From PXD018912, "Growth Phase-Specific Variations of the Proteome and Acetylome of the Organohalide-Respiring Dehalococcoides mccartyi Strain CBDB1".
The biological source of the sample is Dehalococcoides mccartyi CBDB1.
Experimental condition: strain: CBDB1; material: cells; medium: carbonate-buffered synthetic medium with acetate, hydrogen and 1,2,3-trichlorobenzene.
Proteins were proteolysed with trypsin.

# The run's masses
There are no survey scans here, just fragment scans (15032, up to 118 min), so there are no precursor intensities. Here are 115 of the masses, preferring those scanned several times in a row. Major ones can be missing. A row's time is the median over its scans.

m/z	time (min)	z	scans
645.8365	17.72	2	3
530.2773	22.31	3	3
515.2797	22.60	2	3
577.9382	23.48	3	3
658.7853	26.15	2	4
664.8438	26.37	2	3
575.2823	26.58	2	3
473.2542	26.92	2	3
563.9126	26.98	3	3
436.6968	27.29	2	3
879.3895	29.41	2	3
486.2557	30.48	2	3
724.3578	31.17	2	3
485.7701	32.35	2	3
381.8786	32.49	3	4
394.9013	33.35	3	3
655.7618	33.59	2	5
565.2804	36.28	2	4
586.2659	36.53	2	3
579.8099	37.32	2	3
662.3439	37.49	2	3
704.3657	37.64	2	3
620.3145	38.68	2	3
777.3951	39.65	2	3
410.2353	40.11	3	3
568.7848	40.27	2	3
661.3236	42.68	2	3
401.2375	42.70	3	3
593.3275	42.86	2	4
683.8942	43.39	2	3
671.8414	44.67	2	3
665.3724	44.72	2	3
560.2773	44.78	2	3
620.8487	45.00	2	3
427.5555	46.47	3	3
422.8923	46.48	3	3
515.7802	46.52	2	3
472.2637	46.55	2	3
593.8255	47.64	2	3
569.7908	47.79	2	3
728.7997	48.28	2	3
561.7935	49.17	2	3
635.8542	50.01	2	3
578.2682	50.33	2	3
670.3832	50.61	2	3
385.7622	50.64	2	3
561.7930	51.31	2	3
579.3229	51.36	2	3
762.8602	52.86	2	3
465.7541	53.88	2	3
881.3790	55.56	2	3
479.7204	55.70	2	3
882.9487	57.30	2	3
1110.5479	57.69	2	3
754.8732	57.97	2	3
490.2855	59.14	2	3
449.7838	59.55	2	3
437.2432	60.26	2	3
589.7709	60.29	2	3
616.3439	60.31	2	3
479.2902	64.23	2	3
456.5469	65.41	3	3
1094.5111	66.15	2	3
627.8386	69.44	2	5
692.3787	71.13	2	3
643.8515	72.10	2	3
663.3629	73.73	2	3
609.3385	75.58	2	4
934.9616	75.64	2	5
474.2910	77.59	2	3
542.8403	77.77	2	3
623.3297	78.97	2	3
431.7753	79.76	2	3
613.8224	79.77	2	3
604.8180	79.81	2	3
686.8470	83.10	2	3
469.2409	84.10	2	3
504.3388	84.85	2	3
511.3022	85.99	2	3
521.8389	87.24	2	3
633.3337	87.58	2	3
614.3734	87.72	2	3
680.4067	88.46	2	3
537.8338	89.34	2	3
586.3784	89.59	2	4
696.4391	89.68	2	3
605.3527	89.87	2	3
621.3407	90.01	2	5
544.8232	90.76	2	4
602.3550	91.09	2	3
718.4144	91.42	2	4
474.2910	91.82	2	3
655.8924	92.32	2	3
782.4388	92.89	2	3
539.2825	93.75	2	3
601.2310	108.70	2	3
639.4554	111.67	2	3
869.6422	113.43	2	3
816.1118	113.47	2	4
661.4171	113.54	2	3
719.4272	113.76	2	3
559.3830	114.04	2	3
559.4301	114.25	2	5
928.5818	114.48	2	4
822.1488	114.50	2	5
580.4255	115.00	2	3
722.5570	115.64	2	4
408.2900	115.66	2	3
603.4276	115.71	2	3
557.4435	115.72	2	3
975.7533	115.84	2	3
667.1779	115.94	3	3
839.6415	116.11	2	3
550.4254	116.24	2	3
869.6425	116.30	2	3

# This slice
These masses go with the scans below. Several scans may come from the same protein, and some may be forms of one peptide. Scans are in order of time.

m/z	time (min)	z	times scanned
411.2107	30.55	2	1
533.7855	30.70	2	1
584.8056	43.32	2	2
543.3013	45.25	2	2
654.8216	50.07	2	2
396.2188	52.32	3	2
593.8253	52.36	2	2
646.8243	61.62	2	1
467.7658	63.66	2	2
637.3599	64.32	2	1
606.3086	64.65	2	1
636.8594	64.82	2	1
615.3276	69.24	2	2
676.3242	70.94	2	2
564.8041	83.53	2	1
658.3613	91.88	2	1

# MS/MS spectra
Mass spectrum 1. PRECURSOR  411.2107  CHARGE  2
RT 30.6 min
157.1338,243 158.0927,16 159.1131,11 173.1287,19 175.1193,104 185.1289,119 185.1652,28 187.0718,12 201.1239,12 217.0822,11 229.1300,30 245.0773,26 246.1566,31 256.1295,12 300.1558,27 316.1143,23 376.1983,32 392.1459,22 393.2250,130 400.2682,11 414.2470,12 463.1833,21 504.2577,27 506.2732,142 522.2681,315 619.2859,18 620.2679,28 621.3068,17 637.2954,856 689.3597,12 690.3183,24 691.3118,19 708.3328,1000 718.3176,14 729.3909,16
Marked peaks: {"175.1193": "y1", "246.1566": "y2", "393.2250": "y3", "522.2681": "y4", "637.2954": "y5", "708.3328": "y6", "185.1289": "b2", "300.1558": "b3", "158.0927": "y1-NH3", "229.1300": "y2-NH3", "376.1983": "y3-NH3", "504.2577": "y4-H2O", "619.2859": "y5-H2O", "620.2679": "y5-NH3", "690.3183": "y6-H2O", "691.3118": "y6-NH3", "157.1338": "a2", "187.0718": "int. AD", "217.0822": "int. DE-CO", "245.0773": "int. DE", "316.1143": "int. ADE", "392.1459": "int. DEF", "463.1833": "int. ADEF"}
Candidate sequences:
- IADEFAR (0.99)
From: Tubulin-like protein CetZ (cetZ, A0A916NUN7)

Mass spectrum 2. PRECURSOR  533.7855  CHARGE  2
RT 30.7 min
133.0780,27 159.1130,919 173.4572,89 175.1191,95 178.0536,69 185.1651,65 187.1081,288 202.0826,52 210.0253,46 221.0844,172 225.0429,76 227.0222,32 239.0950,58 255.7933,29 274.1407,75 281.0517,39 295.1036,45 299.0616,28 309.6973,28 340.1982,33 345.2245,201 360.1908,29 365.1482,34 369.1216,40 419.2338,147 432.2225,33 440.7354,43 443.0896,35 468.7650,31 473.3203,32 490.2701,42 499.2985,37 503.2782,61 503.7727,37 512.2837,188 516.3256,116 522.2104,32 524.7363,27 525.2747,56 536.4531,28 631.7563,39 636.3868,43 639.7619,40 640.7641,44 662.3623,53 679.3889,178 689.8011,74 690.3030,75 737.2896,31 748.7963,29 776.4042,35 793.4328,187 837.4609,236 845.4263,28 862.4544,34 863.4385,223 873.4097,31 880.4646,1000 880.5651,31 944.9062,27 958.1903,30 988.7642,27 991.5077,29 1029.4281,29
Marked peaks: {"175.1191": "y1", "345.2245": "y3", "516.3256": "y4", "679.3889": "y5", "340.1982": "y5++", "793.4328": "y6", "880.4646": "y7", "440.7354": "y7++", "490.2701": "y8++", "187.1081": "b2", "274.1407": "b3", "499.2985": "y4-NH3", "662.3623": "y5-NH3", "776.4042": "y6-NH3", "862.4544": "y7-H2O", "863.4385": "y7-NH3", "432.2225": "y7-NH3++", "159.1130": "a2", "525.2747": "precursor-NH3++", "202.0826": "int. SN", "365.1482": "int. SNY"}
Candidate sequences:
- SVSNYK[Carbamyl]GIR (0.90)
From: Tubulin-like protein CetZ (cetZ, A0A916NUN7)

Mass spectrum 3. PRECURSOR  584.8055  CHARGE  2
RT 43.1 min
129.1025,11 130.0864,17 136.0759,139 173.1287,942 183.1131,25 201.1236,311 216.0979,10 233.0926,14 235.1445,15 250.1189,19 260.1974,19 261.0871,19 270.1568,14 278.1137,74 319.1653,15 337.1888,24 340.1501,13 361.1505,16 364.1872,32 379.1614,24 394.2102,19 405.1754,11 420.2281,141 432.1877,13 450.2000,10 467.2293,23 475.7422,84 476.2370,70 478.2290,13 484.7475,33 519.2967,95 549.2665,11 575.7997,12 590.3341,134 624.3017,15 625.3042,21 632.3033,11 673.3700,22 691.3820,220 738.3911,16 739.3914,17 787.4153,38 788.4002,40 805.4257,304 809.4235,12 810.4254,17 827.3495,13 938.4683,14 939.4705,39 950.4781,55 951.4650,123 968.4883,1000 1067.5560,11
Marked peaks: {"260.1974": "y2", "420.2281": "y3", "519.2967": "y4", "590.3341": "y5", "691.3820": "y6", "805.4257": "y7", "968.4883": "y8", "484.7475": "y8++", "1067.5560": "y9", "201.1236": "b2", "364.1872": "b3", "478.2290": "b4", "129.1025": "y1-H2O", "130.0864": "y1-NH3", "673.3700": "y6-H2O", "337.1888": "y6-H2O++", "787.4153": "y7-H2O", "788.4002": "y7-NH3", "394.2102": "y7-H2O++", "950.4781": "y8-H2O", "951.4650": "y8-NH3", "475.7422": "y8-H2O++", "476.2370": "y8-NH3++", "183.1131": "b2-H2O", "632.3033": "b6-H2O", "173.1287": "a2", "575.7997": "precursor-H2O++", "216.0979": "int. NT", "250.1189": "int. YN-CO", "278.1137": "int. YN", "361.1505": "int. YNT-H2O", "379.1614": "int. YNT", "450.2000": "int. YNTA", "136.0759": "imm. Y"}
Candidate sequences:
- TVYNTAVC[Carbamidomethyl]LK (0.99)
From: Tubulin-like protein CetZ (cetZ, A0A916NUN7)

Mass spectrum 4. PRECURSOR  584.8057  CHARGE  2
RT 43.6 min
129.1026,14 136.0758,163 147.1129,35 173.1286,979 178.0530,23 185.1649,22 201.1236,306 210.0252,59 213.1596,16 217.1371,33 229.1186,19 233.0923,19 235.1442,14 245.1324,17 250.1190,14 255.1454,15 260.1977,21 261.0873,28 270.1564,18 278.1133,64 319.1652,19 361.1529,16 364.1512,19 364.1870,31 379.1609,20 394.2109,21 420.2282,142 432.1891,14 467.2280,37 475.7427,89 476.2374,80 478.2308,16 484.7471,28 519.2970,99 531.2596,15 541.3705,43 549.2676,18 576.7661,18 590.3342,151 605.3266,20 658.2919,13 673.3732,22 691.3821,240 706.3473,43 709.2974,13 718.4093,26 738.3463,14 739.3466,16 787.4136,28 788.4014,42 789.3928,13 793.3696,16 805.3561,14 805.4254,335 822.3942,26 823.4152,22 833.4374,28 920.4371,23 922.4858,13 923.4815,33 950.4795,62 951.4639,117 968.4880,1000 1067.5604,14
The same precursor as scan 3. The peaks in common include that scan's y3, y4, y5, y6, y7, y8, y8++ and y9.
Marked peaks: {"147.1129": "y1", "260.1977": "y2", "420.2282": "y3", "519.2970": "y4", "590.3342": "y5", "691.3821": "y6", "805.4254": "y7", "968.4880": "y8", "484.7471": "y8++", "1067.5604": "y9", "201.1236": "b2", "364.1870": "b3", "478.2308": "b4", "129.1026": "y1-H2O", "673.3732": "y6-H2O", "787.4136": "y7-H2O", "788.4014": "y7-NH3", "394.2109": "y7-H2O++", "950.4795": "y8-H2O", "951.4639": "y8-NH3", "475.7427": "y8-H2O++", "476.2374": "y8-NH3++", "173.1286": "a2", "250.1190": "int. YN-CO", "278.1133": "int. YN", "361.1529": "int. YNT-H2O", "379.1609": "int. YNT", "432.1891": "int. TAVC[Carbamidomethyl]", "136.0758": "imm. Y"}
Candidate sequences:
- TVYNTAVC[Carbamidomethyl]LK (0.99)
From: Tubulin-like protein CetZ (cetZ, A0A916NUN7)

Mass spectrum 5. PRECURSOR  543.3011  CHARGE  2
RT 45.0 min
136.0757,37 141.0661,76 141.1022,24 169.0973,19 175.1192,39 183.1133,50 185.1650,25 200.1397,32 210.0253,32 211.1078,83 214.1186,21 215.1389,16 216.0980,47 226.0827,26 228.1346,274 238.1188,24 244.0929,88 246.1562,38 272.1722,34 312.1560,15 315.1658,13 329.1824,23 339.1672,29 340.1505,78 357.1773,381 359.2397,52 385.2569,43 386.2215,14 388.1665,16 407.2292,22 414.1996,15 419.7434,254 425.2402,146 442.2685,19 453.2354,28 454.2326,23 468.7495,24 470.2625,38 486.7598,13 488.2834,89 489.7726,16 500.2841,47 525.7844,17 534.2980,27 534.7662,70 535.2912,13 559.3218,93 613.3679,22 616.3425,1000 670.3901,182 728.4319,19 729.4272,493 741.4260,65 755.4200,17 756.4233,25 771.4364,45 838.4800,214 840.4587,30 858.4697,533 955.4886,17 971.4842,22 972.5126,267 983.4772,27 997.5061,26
Marked peaks: {"175.1192": "y1", "246.1562": "y2", "359.2397": "y3", "488.2834": "y4", "559.3218": "y5", "616.3425": "y6", "729.4272": "y7", "858.4697": "y8", "972.5126": "y9", "486.7598": "y9++", "228.1346": "b2", "357.1773": "b3", "470.2625": "b4", "955.4886": "y9-NH3", "211.1078": "b2-NH3", "339.1672": "b3-H2O", "340.1505": "b3-NH3", "453.2354": "b4-NH3", "200.1397": "a2", "329.1824": "a3", "442.2685": "a4", "534.2980": "precursor-H2O++", "216.0980": "int. NE-CO", "226.0827": "int. NE-H2O", "244.0929": "int. NE", "414.1996": "int. NELG"}
Candidate sequences:
- INELGAEIAR (0.99)
From: Tubulin-like protein CetZ (cetZ, A0A916NUN7)

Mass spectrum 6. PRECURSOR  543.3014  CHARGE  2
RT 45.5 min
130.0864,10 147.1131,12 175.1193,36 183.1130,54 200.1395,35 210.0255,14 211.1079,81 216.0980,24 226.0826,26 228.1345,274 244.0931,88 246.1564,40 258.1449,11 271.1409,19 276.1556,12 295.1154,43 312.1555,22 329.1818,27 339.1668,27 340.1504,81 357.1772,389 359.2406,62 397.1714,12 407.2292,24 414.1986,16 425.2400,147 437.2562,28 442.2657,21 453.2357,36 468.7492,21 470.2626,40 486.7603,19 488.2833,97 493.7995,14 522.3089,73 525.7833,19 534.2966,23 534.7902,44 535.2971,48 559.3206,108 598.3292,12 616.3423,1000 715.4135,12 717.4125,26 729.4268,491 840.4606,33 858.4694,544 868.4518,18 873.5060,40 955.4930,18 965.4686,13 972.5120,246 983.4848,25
The same precursor as scan 5. Recurring here: scan 5's y3, y4, y5, y6, y7, y8, y9 and y9++.
Marked peaks: {"175.1193": "y1", "246.1564": "y2", "359.2406": "y3", "488.2833": "y4", "559.3206": "y5", "616.3423": "y6", "729.4268": "y7", "858.4694": "y8", "972.5120": "y9", "486.7603": "y9++", "228.1345": "b2", "357.1772": "b3", "470.2626": "b4", "955.4930": "y9-NH3", "211.1079": "b2-NH3", "339.1668": "b3-H2O", "340.1504": "b3-NH3", "453.2357": "b4-NH3", "200.1395": "a2", "329.1818": "a3", "442.2657": "a4", "534.2966": "precursor-H2O++", "534.7902": "precursor-NH3++", "216.0980": "int. NE-CO", "226.0826": "int. NE-H2O", "244.0931": "int. NE", "414.1986": "int. NELG", "535.2971": "precursor-NH3++ isotope"}
Candidate sequences:
- INELGAEIAR (0.99)
From: Tubulin-like protein CetZ (cetZ, A0A916NUN7)

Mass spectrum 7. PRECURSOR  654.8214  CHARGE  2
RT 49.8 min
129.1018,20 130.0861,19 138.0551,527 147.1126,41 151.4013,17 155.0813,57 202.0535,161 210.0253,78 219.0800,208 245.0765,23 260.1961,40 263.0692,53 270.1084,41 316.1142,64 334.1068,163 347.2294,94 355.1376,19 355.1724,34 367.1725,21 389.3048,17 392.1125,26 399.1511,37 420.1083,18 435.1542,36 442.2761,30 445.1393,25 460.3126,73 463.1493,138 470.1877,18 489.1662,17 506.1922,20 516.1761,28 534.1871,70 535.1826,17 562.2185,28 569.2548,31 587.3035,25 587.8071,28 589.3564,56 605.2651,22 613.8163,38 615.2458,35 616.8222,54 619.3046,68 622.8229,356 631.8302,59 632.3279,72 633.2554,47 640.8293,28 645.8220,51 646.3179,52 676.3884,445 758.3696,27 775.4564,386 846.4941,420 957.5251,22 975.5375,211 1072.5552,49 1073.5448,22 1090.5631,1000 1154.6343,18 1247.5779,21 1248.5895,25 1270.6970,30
Marked peaks: {"147.1126": "y1", "260.1961": "y2", "347.2294": "y3", "460.3126": "y4", "589.3564": "y5", "676.3884": "y6", "775.4564": "y7", "846.4941": "y8", "975.5375": "y9", "1090.5631": "y10", "619.3046": "y11++", "219.0800": "b2", "334.1068": "b3", "463.1493": "b4", "534.1871": "b5", "633.2554": "b6", "129.1018": "y1-H2O", "130.0861": "y1-NH3", "957.5251": "y9-H2O", "1072.5552": "y10-H2O", "1073.5448": "y10-NH3", "587.3035": "y11-CH4SO++", "155.0813": "b2-CH4SO", "270.1084": "b3-CH4SO", "399.1511": "b4-CH4SO", "445.1393": "b4-H2O", "470.1877": "b5-CH4SO", "516.1761": "b5-H2O", "569.2548": "b6-CH4SO", "615.2458": "b6-H2O", "435.1542": "a4", "506.1922": "a5", "605.2651": "a6", "622.8229": "precursor-CH4SO++", "645.8220": "precursor-H2O++", "245.0765": "int. DE", "263.0692": "int. M[Oxidation]D", "316.1142": "int. DEA", "392.1125": "int. M[Oxidation]DE", "587.8071": "y11-CH4SO++ isotope", "646.3179": "precursor-H2O++ isotope"}
Candidate sequences:
- AM[Oxidation]DEAVSELSLK (0.99)
From: Tubulin-like protein CetZ (cetZ, A0A916NUN7)

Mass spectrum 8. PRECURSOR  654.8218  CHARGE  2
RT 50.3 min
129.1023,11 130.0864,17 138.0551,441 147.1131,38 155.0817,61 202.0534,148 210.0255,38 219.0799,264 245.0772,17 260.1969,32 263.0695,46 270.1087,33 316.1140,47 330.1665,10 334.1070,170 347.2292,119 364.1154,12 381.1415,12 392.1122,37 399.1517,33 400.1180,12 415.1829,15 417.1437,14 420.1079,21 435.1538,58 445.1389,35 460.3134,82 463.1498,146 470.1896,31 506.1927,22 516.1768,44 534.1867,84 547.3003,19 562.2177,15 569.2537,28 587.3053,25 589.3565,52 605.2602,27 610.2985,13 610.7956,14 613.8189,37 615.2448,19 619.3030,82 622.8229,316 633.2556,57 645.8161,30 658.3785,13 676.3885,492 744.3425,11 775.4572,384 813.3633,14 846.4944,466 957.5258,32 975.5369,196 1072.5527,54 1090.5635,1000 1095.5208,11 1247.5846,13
Same precursor as scan 7. Shared peaks include that scan's y4, y5, y6, y7, y8, y9, y10 and y11++.
Marked peaks: {"147.1131": "y1", "260.1969": "y2", "347.2292": "y3", "460.3134": "y4", "589.3565": "y5", "676.3885": "y6", "775.4572": "y7", "846.4944": "y8", "975.5369": "y9", "1090.5635": "y10", "619.3030": "y11++", "219.0799": "b2", "334.1070": "b3", "463.1498": "b4", "534.1867": "b5", "633.2556": "b6", "129.1023": "y1-H2O", "130.0864": "y1-NH3", "658.3785": "y6-H2O", "957.5258": "y9-H2O", "1072.5527": "y10-H2O", "587.3053": "y11-CH4SO++", "610.2985": "y11-H2O++", "610.7956": "y11-NH3++", "155.0817": "b2-CH4SO", "270.1087": "b3-CH4SO", "399.1517": "b4-CH4SO", "445.1389": "b4-H2O", "470.1896": "b5-CH4SO", "516.1768": "b5-H2O", "569.2537": "b6-CH4SO", "615.2448": "b6-H2O", "435.1538": "a4", "506.1927": "a5", "605.2602": "a6", "622.8229": "precursor-CH4SO++", "645.8161": "precursor-H2O++", "245.0772": "int. DE", "263.0695": "int. M[Oxidation]D", "316.1140": "int. DEA", "330.1665": "int. SEL", "392.1122": "int. M[Oxidation]DE", "415.1829": "int. DEAV"}
Candidate sequences:
- AM[Oxidation]DEAVSELSLK (0.99)
From: Tubulin-like protein CetZ (cetZ, A0A916NUN7)

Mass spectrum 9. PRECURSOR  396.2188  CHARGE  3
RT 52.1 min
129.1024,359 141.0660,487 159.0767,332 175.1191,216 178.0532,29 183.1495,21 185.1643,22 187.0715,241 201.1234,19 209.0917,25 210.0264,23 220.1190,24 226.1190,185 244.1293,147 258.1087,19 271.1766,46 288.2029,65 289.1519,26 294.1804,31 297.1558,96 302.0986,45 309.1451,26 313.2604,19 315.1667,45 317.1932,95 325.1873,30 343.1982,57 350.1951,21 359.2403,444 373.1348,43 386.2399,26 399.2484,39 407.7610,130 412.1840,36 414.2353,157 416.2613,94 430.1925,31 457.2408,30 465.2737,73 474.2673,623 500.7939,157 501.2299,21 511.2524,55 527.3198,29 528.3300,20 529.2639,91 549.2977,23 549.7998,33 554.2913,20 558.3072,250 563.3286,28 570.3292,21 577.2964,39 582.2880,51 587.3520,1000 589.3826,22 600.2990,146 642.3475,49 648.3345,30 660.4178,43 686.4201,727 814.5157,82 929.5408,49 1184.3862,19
Marked peaks: {"175.1191": "y1", "288.2029": "y2", "359.2403": "y3", "474.2673": "y4", "587.3520": "y5", "294.1804": "y5++", "686.4201": "y6", "814.5157": "y7", "407.7610": "y7++", "929.5408": "y8", "465.2737": "y8++", "500.7939": "y9++", "558.3072": "y10++", "187.0715": "b2", "258.1087": "b3", "373.1348": "b4", "501.2299": "b5", "600.2990": "b6", "271.1766": "y2-NH3", "457.2408": "y4-NH3", "570.3292": "y5-NH3", "399.2484": "y7-NH3++", "549.2977": "y10-H2O++", "582.2880": "b6-H2O", "159.0767": "a2", "244.1293": "int. DK", "302.0986": "int. DAD", "315.1667": "int. ADK", "343.1982": "int. DKV", "414.2353": "int. ADKV", "430.1925": "int. DADK"}
Candidate sequences:
- ADADKVIDALR (0.99)
From: Tubulin-like protein CetZ (cetZ, A0A916NUN7)

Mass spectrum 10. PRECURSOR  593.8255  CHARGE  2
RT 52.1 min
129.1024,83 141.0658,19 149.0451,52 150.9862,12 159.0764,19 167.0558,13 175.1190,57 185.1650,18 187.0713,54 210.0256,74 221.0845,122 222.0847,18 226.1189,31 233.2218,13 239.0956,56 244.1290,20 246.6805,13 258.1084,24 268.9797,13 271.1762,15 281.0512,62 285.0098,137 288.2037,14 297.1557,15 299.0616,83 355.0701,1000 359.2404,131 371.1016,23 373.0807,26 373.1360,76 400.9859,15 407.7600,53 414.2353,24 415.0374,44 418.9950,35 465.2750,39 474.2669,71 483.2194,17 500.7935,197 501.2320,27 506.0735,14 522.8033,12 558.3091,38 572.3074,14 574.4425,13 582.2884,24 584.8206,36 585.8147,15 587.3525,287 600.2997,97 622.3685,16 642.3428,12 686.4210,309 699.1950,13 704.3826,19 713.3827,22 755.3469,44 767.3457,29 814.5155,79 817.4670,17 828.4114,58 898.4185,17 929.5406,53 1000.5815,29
The same neutral mass as scan 9, in a different charge state and at about the same time. The peaks in common include scan 9's y5, y6, y7, y7++, y8, y8++, y9++ and y10++.
Marked peaks: {"175.1190": "y1", "288.2037": "y2", "359.2404": "y3", "474.2669": "y4", "587.3525": "y5", "686.4210": "y6", "814.5155": "y7", "407.7600": "y7++", "929.5406": "y8", "465.2750": "y8++", "1000.5815": "y9", "500.7935": "y9++", "558.3091": "y10++", "187.0713": "b2", "258.1084": "b3", "373.1360": "b4", "501.2320": "b5", "600.2997": "b6", "713.3827": "b7", "828.4114": "b8", "271.1762": "y2-NH3", "483.2194": "b5-H2O", "582.2884": "b6-H2O", "159.0764": "a2", "572.3074": "a6", "584.8206": "precursor-H2O++", "244.1290": "int. DK", "414.2353": "int. ADKV"}
Candidate sequences:
- ADADKVIDALR (0.99)
From: Tubulin-like protein CetZ (cetZ, A0A916NUN7)

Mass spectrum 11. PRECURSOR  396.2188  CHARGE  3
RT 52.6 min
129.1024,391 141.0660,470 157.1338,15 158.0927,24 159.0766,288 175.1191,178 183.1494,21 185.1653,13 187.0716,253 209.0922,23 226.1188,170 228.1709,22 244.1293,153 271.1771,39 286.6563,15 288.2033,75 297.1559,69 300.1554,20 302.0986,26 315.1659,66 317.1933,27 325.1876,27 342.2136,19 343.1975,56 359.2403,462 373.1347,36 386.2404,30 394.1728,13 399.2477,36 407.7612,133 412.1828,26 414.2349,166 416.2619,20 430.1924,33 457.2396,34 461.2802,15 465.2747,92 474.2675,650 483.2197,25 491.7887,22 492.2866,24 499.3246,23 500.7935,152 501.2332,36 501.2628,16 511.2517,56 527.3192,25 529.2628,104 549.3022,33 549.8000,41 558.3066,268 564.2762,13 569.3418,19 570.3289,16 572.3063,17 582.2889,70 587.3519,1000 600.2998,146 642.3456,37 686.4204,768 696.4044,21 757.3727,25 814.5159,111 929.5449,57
The same precursor as scan 9. The peaks in common include that scan's y5, y6, y7, y7++, y8, y8++, y9++ and y10++.
Marked peaks: {"175.1191": "y1", "288.2033": "y2", "359.2403": "y3", "474.2675": "y4", "587.3519": "y5", "686.4204": "y6", "814.5159": "y7", "407.7612": "y7++", "929.5449": "y8", "465.2747": "y8++", "500.7935": "y9++", "558.3066": "y10++", "187.0716": "b2", "373.1347": "b4", "501.2332": "b5", "600.2998": "b6", "158.0927": "y1-NH3", "271.1771": "y2-NH3", "342.2136": "y3-NH3", "457.2396": "y4-NH3", "569.3418": "y5-H2O", "570.3289": "y5-NH3", "399.2477": "y7-NH3++", "491.7887": "y9-H2O++", "549.3022": "y10-H2O++", "483.2197": "b5-H2O", "582.2889": "b6-H2O", "159.0766": "a2", "572.3063": "a6", "228.1709": "int. KV", "244.1293": "int. DK", "300.1554": "int. IDA", "302.0986": "int. DAD", "315.1659": "int. ADK", "343.1975": "int. DKV", "414.2349": "int. ADKV", "430.1924": "int. DADK", "492.2866": "y9-H2O++ isotope", "549.8000": "y10-H2O++ isotope"}
Candidate sequences:
- ADADKVIDALR (0.99)
From: Tubulin-like protein CetZ (cetZ, A0A916NUN7)

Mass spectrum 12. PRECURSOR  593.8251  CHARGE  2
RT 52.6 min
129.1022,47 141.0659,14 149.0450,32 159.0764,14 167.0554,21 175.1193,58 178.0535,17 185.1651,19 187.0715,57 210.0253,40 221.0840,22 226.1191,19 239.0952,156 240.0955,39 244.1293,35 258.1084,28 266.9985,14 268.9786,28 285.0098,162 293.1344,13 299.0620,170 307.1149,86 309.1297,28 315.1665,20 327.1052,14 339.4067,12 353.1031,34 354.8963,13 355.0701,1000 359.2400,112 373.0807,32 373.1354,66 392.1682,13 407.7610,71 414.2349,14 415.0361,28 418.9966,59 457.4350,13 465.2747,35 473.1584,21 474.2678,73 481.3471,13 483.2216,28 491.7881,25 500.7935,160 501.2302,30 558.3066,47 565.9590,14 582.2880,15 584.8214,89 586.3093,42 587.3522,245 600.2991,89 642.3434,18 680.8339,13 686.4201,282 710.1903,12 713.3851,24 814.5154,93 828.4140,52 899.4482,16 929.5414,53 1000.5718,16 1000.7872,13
The same precursor as scan 10. Recurring here: that scan's y6, y7, y7++, y8, y8++, y9, y9++ and y10++.
Marked peaks: {"175.1193": "y1", "359.2400": "y3", "474.2678": "y4", "587.3522": "y5", "686.4201": "y6", "814.5154": "y7", "407.7610": "y7++", "929.5414": "y8", "465.2747": "y8++", "1000.5718": "y9", "500.7935": "y9++", "558.3066": "y10++", "187.0715": "b2", "258.1084": "b3", "373.1354": "b4", "501.2302": "b5", "600.2991": "b6", "713.3851": "b7", "828.4140": "b8", "899.4482": "b9", "491.7881": "y9-H2O++", "240.0955": "b3-H2O", "483.2216": "b5-H2O", "582.2880": "b6-H2O", "159.0764": "a2", "584.8214": "precursor-H2O++", "244.1293": "int. DK", "315.1665": "int. ADK", "414.2349": "int. ADKV"}
Candidate sequences:
- ADADKVIDALR (0.99)
From: Tubulin-like protein CetZ (cetZ, A0A916NUN7)

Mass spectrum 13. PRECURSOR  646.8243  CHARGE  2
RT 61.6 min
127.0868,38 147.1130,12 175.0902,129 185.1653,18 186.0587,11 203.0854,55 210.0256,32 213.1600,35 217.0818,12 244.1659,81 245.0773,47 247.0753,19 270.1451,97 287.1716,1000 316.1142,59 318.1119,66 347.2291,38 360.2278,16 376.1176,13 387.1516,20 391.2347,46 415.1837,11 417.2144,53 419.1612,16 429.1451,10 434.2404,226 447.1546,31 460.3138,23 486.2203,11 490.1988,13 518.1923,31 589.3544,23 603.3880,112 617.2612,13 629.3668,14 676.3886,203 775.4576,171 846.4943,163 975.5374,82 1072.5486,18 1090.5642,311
Relative to scan 7, this peptide measures about 15.99 Da lighter. Recurring here: that scan's y3, y4, y5, y6, y7, y8, y9 and y10. Moved by the same mass: that scan's b2 to 203.0854, b3 to 318.1119, b4 to 447.1546, b5 to 518.1923, b6 to 617.2612.
Marked peaks: {"147.1130": "y1", "347.2291": "y3", "460.3138": "y4", "589.3544": "y5", "676.3886": "y6", "775.4576": "y7", "846.4943": "y8", "975.5374": "y9", "1090.5642": "y10", "203.0854": "b2", "318.1119": "b3", "447.1546": "b4", "518.1923": "b5", "617.2612": "b6", "1072.5486": "y10-H2O", "429.1451": "b4-H2O", "175.0902": "a2", "419.1612": "a4", "490.1988": "a5", "217.0818": "int. SE", "245.0773": "int. DE", "247.0753": "int. MD", "316.1142": "int. DEA", "376.1176": "int. MDE", "415.1837": "int. DEAV"}
Candidate sequences:
- AMDEAVSELSLK (0.99)
From: Tubulin-like protein CetZ (cetZ, A0A916NUN7)

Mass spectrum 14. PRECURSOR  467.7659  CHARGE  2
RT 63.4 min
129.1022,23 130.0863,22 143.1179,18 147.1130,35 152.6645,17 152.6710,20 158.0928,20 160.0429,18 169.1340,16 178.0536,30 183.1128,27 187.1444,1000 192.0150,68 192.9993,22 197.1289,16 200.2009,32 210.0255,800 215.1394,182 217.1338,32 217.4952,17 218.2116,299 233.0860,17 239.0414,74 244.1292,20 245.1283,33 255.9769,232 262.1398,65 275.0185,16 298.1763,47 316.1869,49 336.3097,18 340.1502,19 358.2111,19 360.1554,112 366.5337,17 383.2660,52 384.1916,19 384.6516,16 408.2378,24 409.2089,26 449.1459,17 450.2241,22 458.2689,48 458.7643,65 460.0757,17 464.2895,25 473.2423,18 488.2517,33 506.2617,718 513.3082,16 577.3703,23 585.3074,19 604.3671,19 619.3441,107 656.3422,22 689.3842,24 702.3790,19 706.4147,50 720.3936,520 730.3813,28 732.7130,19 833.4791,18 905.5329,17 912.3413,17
Marked peaks: {"147.1130": "y1", "262.1398": "y2", "409.2089": "y3", "506.2617": "y4", "619.3441": "y5", "720.3936": "y6", "833.4791": "y7", "215.1394": "b2", "316.1869": "b3", "129.1022": "y1-H2O", "130.0863": "y1-NH3", "244.1292": "y2-H2O", "488.2517": "y4-H2O", "702.3790": "y6-H2O", "408.2378": "y7-H2O++", "197.1289": "b2-H2O", "298.1763": "b3-H2O", "187.1444": "a2", "458.7643": "precursor-H2O++", "217.1338": "int. PF-CO", "245.1283": "int. PF", "358.2111": "int. LPF", "360.1554": "int. PFD", "473.2423": "int. LPFD"}
Candidate sequences:
- TLTLPFDK (0.99)
From: Tubulin-like protein CetZ (cetZ, A0A916NUN7)

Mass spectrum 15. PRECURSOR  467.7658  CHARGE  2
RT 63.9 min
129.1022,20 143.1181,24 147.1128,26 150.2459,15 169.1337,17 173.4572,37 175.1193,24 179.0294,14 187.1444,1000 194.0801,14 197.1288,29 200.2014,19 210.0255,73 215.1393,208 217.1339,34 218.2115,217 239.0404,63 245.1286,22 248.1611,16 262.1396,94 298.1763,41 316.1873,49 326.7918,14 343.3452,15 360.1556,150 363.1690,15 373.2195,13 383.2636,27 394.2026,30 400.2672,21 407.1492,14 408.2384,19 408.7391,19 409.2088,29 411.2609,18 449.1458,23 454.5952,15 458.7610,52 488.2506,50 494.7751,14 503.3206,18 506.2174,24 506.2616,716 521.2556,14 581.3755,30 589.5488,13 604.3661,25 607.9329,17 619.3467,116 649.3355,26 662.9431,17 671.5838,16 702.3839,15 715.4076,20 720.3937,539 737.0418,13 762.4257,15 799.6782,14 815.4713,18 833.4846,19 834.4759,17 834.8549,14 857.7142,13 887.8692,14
Same precursor as scan 14. The peaks in common include scan 14's b3, y1, y2, y3, y4, y5, y6 and y7.
Marked peaks: {"147.1128": "y1", "262.1396": "y2", "409.2088": "y3", "506.2616": "y4", "619.3467": "y5", "720.3937": "y6", "833.4846": "y7", "215.1393": "b2", "316.1873": "b3", "129.1022": "y1-H2O", "488.2506": "y4-H2O", "702.3839": "y6-H2O", "815.4713": "y7-H2O", "408.2384": "y7-H2O++", "197.1288": "b2-H2O", "298.1763": "b3-H2O", "411.2609": "b4-H2O", "187.1444": "a2", "458.7610": "precursor-H2O++", "217.1339": "int. PF-CO", "245.1286": "int. PF", "360.1556": "int. PFD", "408.7391": "y7-H2O++ isotope"}
Candidate sequences:
- TLTLPFDK (0.99)
From: Tubulin-like protein CetZ (cetZ, A0A916NUN7)

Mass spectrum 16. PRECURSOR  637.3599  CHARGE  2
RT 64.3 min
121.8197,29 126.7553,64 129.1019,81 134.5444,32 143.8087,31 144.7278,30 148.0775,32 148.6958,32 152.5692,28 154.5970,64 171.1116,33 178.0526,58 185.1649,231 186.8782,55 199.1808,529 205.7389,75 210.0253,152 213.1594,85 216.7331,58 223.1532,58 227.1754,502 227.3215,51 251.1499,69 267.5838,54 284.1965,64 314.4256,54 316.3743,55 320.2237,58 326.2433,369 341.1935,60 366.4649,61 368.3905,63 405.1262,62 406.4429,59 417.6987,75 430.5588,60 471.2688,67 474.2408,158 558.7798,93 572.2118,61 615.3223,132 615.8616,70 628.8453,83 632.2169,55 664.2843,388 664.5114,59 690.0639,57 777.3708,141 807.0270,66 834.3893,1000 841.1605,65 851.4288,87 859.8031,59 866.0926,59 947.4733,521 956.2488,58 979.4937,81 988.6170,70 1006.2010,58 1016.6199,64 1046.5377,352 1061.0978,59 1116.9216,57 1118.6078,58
Marked peaks: {"664.2843": "y6", "777.3708": "y7", "834.3893": "y8", "417.6987": "y8++", "947.4733": "y9", "474.2408": "y9++", "1046.5377": "y10", "227.1754": "b2", "326.2433": "b3", "199.1808": "a2", "171.1116": "int. IG", "185.1649": "int. IV-CO", "213.1594": "int. IV", "284.1965": "int. IGL"}
Candidate sequences:
- LIVIGLGQC[Carbamidomethyl]GSR selected as M+1 (0.90)
From: Tubulin-like protein CetZ (cetZ, A0A916NUN7)

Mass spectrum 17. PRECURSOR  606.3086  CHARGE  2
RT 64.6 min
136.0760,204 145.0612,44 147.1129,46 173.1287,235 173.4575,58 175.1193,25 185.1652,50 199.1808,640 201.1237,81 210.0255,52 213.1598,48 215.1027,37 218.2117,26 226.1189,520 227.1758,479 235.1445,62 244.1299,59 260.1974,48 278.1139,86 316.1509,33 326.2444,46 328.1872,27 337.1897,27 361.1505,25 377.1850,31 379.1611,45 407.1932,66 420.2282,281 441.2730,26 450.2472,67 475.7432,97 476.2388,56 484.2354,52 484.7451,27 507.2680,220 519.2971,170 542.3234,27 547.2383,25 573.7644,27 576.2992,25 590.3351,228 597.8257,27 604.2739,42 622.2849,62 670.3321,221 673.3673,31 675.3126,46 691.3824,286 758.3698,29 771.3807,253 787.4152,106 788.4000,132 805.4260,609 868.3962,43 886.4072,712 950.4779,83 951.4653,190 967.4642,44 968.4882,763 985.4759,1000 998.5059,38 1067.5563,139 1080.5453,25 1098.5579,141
Compared with scan 4, this peptide measures about 43.01 Da heavier. Shared peaks include scan 4's y3, y4, y5, y6, y7, y8, y8++ and y9. Shifted by that mass: scan 4's b2 to 244.1299, b3 to 407.1932.
Marked peaks: {"147.1129": "y1", "260.1974": "y2", "420.2282": "y3", "519.2971": "y4", "590.3351": "y5", "691.3824": "y6", "805.4260": "y7", "968.4882": "y8", "484.7451": "y8++", "1067.5563": "y9", "145.0612": "b1", "244.1299": "b2", "407.1932": "b3", "622.2849": "b5", "673.3673": "y6-H2O", "337.1897": "y6-H2O++", "787.4152": "y7-H2O", "788.4000": "y7-NH3", "950.4779": "y8-H2O", "951.4653": "y8-NH3", "475.7432": "y8-H2O++", "476.2388": "y8-NH3++", "226.1189": "b2-H2O", "604.2739": "b5-H2O", "675.3126": "b6-H2O", "278.1139": "int. YN", "361.1505": "int. YNT-H2O", "377.1850": "int. VYN", "379.1611": "int. YNT", "136.0760": "imm. Y"}
Candidate sequences:
- [Carbamyl]-TVYNTAVC[Carbamidomethyl]LK (0.90)
From: Tubulin-like protein CetZ (cetZ, A0A916NUN7)

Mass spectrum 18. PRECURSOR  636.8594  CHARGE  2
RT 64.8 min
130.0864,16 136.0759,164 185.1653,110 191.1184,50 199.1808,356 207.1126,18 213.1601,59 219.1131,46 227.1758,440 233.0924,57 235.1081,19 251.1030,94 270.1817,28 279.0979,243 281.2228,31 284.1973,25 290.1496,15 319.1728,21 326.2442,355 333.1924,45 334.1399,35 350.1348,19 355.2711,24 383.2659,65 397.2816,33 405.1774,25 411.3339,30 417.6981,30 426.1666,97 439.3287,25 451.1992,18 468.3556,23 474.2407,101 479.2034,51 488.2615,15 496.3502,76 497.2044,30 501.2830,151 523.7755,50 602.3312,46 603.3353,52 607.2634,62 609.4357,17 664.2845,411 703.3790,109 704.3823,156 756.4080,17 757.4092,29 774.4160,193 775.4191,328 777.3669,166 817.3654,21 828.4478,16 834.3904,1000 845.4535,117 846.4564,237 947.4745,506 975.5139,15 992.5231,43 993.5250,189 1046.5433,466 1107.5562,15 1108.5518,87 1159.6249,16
Marked peaks: {"319.1728": "y3", "479.2034": "y4", "607.2634": "y5", "664.2845": "y6", "777.3669": "y7", "834.3904": "y8", "417.6981": "y8++", "947.4745": "y9", "474.2407": "y9++", "1046.5433": "y10", "523.7755": "y10++", "1159.6249": "y11", "227.1758": "b2", "326.2442": "b3", "439.3287": "b4", "496.3502": "b5", "609.4357": "b6", "817.3654": "y8-NH3", "199.1808": "a2", "411.3339": "a4", "468.3556": "a5", "185.1653": "int. IV-CO", "213.1601": "int. IV", "270.1817": "int. VIG", "284.1973": "int. IGL", "383.2659": "int. IVIG"}
Candidate sequences:
- LIVIGLGQC[Carbamidomethyl]GSR (0.99)
From: Tubulin-like protein CetZ (cetZ, A0A916NUN7)
Another precursor seems to contribute: YDFAATTPAWK, charge 2, m/z 635.81; its peaks: b2 279.0979, y2 333.1924, b3 426.1666, b4 497.2044, y4 501.2830, y5 602.3312, y6 703.3790, y7 774.4160, y8 845.4535, y9 992.5231, y10 1107.5562

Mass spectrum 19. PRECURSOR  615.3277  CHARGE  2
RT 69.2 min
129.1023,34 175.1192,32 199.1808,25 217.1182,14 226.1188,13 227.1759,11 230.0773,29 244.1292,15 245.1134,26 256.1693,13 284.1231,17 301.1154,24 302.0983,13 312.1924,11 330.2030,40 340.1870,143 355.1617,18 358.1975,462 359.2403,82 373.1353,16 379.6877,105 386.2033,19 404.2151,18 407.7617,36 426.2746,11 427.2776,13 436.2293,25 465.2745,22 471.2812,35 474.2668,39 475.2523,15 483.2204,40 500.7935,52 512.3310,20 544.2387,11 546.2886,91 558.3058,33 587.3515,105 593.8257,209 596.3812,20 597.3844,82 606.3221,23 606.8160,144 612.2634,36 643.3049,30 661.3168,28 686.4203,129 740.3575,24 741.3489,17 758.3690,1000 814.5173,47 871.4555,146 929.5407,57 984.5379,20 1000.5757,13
Compared with scan 10, the neutral mass is about 43.00 Da heavier. The peaks in common include scan 10's y6, y7, y7++, y8, y8++, y9, y9++ and y10++. Moved by the same mass: scan 10's b2 to 230.0773, b3 to 301.1154, b5 to 544.2387, b6 to 643.3049.
Marked peaks: {"175.1192": "y1", "359.2403": "y3", "474.2668": "y4", "587.3515": "y5", "686.4203": "y6", "814.5173": "y7", "407.7617": "y7++", "929.5407": "y8", "465.2745": "y8++", "1000.5757": "y9", "500.7935": "y9++", "558.3058": "y10++", "230.0773": "b2", "301.1154": "b3", "544.2387": "b5", "643.3049": "b6", "606.3221": "precursor-H2O++", "606.8160": "precursor-NH3++", "302.0983": "int. DAD"}
Candidate sequences:
- [Carbamyl]-ADADKVIDALR (0.85)
- something else (0.15)
From: Tubulin-like protein CetZ (cetZ, A0A916NUN7)

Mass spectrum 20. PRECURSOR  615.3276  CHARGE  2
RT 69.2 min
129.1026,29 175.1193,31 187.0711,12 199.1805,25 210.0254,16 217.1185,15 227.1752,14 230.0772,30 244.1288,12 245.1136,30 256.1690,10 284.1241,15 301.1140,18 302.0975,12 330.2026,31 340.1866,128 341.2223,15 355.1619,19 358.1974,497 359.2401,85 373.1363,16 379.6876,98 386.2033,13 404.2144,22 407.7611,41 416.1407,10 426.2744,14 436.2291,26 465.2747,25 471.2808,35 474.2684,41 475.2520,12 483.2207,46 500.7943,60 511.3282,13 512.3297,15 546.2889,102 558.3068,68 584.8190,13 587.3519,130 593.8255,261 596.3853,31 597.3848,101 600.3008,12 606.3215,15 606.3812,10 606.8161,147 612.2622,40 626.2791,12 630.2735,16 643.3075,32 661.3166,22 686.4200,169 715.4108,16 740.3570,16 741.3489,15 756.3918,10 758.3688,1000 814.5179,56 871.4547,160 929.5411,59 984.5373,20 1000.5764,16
The same precursor as scan 19 and at about the same time. The peaks in common include scan 19's y6, y7, y7++, y8, y8++, y9, y9++ and y10++.
Marked peaks: {"175.1193": "y1", "359.2401": "y3", "474.2684": "y4", "587.3519": "y5", "686.4200": "y6", "814.5179": "y7", "407.7611": "y7++", "929.5411": "y8", "465.2747": "y8++", "1000.5764": "y9", "500.7943": "y9++", "558.3068": "y10++", "230.0772": "b2", "301.1140": "b3", "416.1407": "b4", "643.3075": "b6", "756.3918": "b7", "626.2791": "b6-NH3", "606.3215": "precursor-H2O++", "606.8161": "precursor-NH3++", "302.0975": "int. DAD"}
Candidate sequences:
- [Carbamyl]-ADADKVIDALR (0.85)
- something else (0.15)
From: Tubulin-like protein CetZ (cetZ, A0A916NUN7)

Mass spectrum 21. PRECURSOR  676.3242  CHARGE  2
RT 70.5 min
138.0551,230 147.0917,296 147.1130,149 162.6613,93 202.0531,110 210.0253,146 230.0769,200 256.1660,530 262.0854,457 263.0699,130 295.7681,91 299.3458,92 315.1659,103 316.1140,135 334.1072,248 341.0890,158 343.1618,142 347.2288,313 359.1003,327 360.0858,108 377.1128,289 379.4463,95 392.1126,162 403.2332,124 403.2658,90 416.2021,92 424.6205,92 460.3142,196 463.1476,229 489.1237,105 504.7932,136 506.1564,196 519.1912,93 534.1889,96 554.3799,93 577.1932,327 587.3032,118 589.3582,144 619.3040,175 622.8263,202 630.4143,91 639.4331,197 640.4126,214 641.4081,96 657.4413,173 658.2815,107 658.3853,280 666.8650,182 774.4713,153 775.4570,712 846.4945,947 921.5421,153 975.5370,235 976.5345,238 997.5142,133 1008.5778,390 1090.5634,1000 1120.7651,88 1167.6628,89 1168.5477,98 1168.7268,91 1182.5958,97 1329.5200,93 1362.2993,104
Compared with scan 8, this peptide measures about 43.00 Da heavier. Recurring here: scan 8's y3, y4, y5, y7, y8, y9, y10 and y11++. Moved by the same mass: that scan's b2 to 262.0854, b3 to 377.1128, b4 to 506.1564, b5 to 577.1932.
Marked peaks: {"147.1130": "y1", "347.2288": "y3", "460.3142": "y4", "589.3582": "y5", "775.4570": "y7", "846.4945": "y8", "975.5370": "y9", "1090.5634": "y10", "619.3040": "y11++", "262.0854": "b2", "377.1128": "b3", "506.1564": "b4", "577.1932": "b5", "587.3032": "y11-CH4SO++", "359.1003": "b3-H2O", "263.0699": "int. M[Oxidation]D", "316.1140": "int. DEA", "392.1126": "int. M[Oxidation]DE", "463.1476": "int. M[Oxidation]DEA", "976.5345": "y9 isotope"}
Candidate sequences:
- [Carbamyl]-AM[Oxidation]DEAVSELSLK (0.85)
- something else (0.15)
From: Tubulin-like protein CetZ (cetZ, A0A916NUN7)

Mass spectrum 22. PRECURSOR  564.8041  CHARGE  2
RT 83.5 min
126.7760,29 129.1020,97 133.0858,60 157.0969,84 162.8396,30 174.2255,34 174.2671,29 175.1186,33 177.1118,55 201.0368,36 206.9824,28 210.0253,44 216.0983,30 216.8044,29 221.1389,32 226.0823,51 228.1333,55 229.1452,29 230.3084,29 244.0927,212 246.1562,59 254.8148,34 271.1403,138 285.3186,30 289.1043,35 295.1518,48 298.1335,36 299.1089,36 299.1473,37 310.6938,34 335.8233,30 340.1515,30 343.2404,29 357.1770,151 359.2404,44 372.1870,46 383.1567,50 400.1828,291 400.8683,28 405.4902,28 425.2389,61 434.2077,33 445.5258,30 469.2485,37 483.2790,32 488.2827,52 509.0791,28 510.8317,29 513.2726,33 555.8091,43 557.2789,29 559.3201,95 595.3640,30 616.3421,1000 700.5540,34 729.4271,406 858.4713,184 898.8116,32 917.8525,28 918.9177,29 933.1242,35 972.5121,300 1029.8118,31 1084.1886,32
Compared with scan 6, the neutral mass is about 43.01 Da heavier. Recurring here: that scan's y2, y3, y4, y5, y6, y7, y8 and y9. Shifted by that mass: scan 6's b2 to 271.1403, b3 to 400.1828, b4 to 513.2726.
Marked peaks: {"175.1186": "y1", "246.1562": "y2", "359.2404": "y3", "488.2827": "y4", "559.3201": "y5", "616.3421": "y6", "729.4271": "y7", "858.4713": "y8", "972.5121": "y9", "157.0969": "b1", "271.1403": "b2", "400.1828": "b3", "513.2726": "b4", "383.1567": "b3-NH3", "129.1020": "a1", "372.1870": "a3", "216.0983": "int. NE-CO", "226.0823": "int. NE-H2O", "244.0927": "int. NE", "357.1770": "int. NEL"}
Candidate sequences:
- [Carbamyl]-INELGAEIAR (0.85)
- something else (0.15)
From: Tubulin-like protein CetZ (cetZ, A0A916NUN7)

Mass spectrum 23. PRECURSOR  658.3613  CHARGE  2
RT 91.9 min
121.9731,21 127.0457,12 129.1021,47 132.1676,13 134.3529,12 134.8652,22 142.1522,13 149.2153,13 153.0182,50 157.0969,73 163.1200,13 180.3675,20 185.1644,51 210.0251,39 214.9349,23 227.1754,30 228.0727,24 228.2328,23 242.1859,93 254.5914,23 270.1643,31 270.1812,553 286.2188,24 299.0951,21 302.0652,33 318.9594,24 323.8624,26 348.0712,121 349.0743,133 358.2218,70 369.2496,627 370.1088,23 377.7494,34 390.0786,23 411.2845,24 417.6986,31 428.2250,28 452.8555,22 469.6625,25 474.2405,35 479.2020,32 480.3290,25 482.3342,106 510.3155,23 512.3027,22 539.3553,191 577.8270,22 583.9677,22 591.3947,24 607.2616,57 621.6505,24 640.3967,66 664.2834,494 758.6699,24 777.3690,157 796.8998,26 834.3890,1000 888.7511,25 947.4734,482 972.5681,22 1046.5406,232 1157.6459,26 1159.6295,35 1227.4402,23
Compared with scan 18, this peptide measures about 43.00 Da heavier. The peaks in common include scan 18's y6, y7, y8, y8++, y9, y9++, y10 and y11. Shifted by that mass: that scan's b2 to 270.1812, b3 to 369.2496, b4 to 482.3342, b5 to 539.3553.
Marked peaks: {"479.2020": "y4", "607.2616": "y5", "664.2834": "y6", "777.3690": "y7", "834.3890": "y8", "417.6986": "y8++", "947.4734": "y9", "474.2405": "y9++", "1046.5406": "y10", "1159.6295": "y11", "157.0969": "b1", "270.1812": "b2", "369.2496": "b3", "482.3342": "b4", "539.3553": "b5", "129.1021": "a1", "242.1859": "a2"}
Candidate sequences:
- [Carbamyl]-LIVIGLGQC[Carbamidomethyl]GSR (0.90)
From: Tubulin-like protein CetZ (cetZ, A0A916NUN7)

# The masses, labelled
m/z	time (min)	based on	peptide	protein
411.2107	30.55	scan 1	IADEFAR	cetZ
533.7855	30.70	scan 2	SVSNYK[Carbamyl]GIR	cetZ
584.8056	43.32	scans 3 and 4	TVYNTAVC[Carbamidomethyl]LK	cetZ
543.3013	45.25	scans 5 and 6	INELGAEIAR	cetZ
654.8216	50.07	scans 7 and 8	AM[Oxidation]DEAVSELSLK	cetZ
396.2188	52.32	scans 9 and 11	ADADKVIDALR	cetZ
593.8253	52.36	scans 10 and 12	ADADKVIDALR	cetZ
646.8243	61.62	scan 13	AMDEAVSELSLK	cetZ
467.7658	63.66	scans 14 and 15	TLTLPFDK	cetZ
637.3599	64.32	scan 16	LIVIGLGQC[Carbamidomethyl]GSR selected as M+1	cetZ
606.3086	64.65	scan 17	[Carbamyl]-TVYNTAVC[Carbamidomethyl]LK	cetZ
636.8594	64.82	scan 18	LIVIGLGQC[Carbamidomethyl]GSR	cetZ
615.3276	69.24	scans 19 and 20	[Carbamyl]-ADADKVIDALR	cetZ
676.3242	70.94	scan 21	[Carbamyl]-AM[Oxidation]DEAVSELSLK	cetZ
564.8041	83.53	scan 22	[Carbamyl]-INELGAEIAR	cetZ
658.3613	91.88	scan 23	[Carbamyl]-LIVIGLGQC[Carbamidomethyl]GSR	cetZ

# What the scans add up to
- Scans 1, 2, 3, 4, 5, 6, 7, 8, 9, 10, 11, 12, 13, 14, 15, 16, 17, 18, 19, 20, 21, 22 and 23: 8 peptides of Tubulin-like protein CetZ (cetZ, A0A916NUN7). These scans cover residues 3-21, 77-97, 157-166, 249-256 and 264-284 of its 392 residues.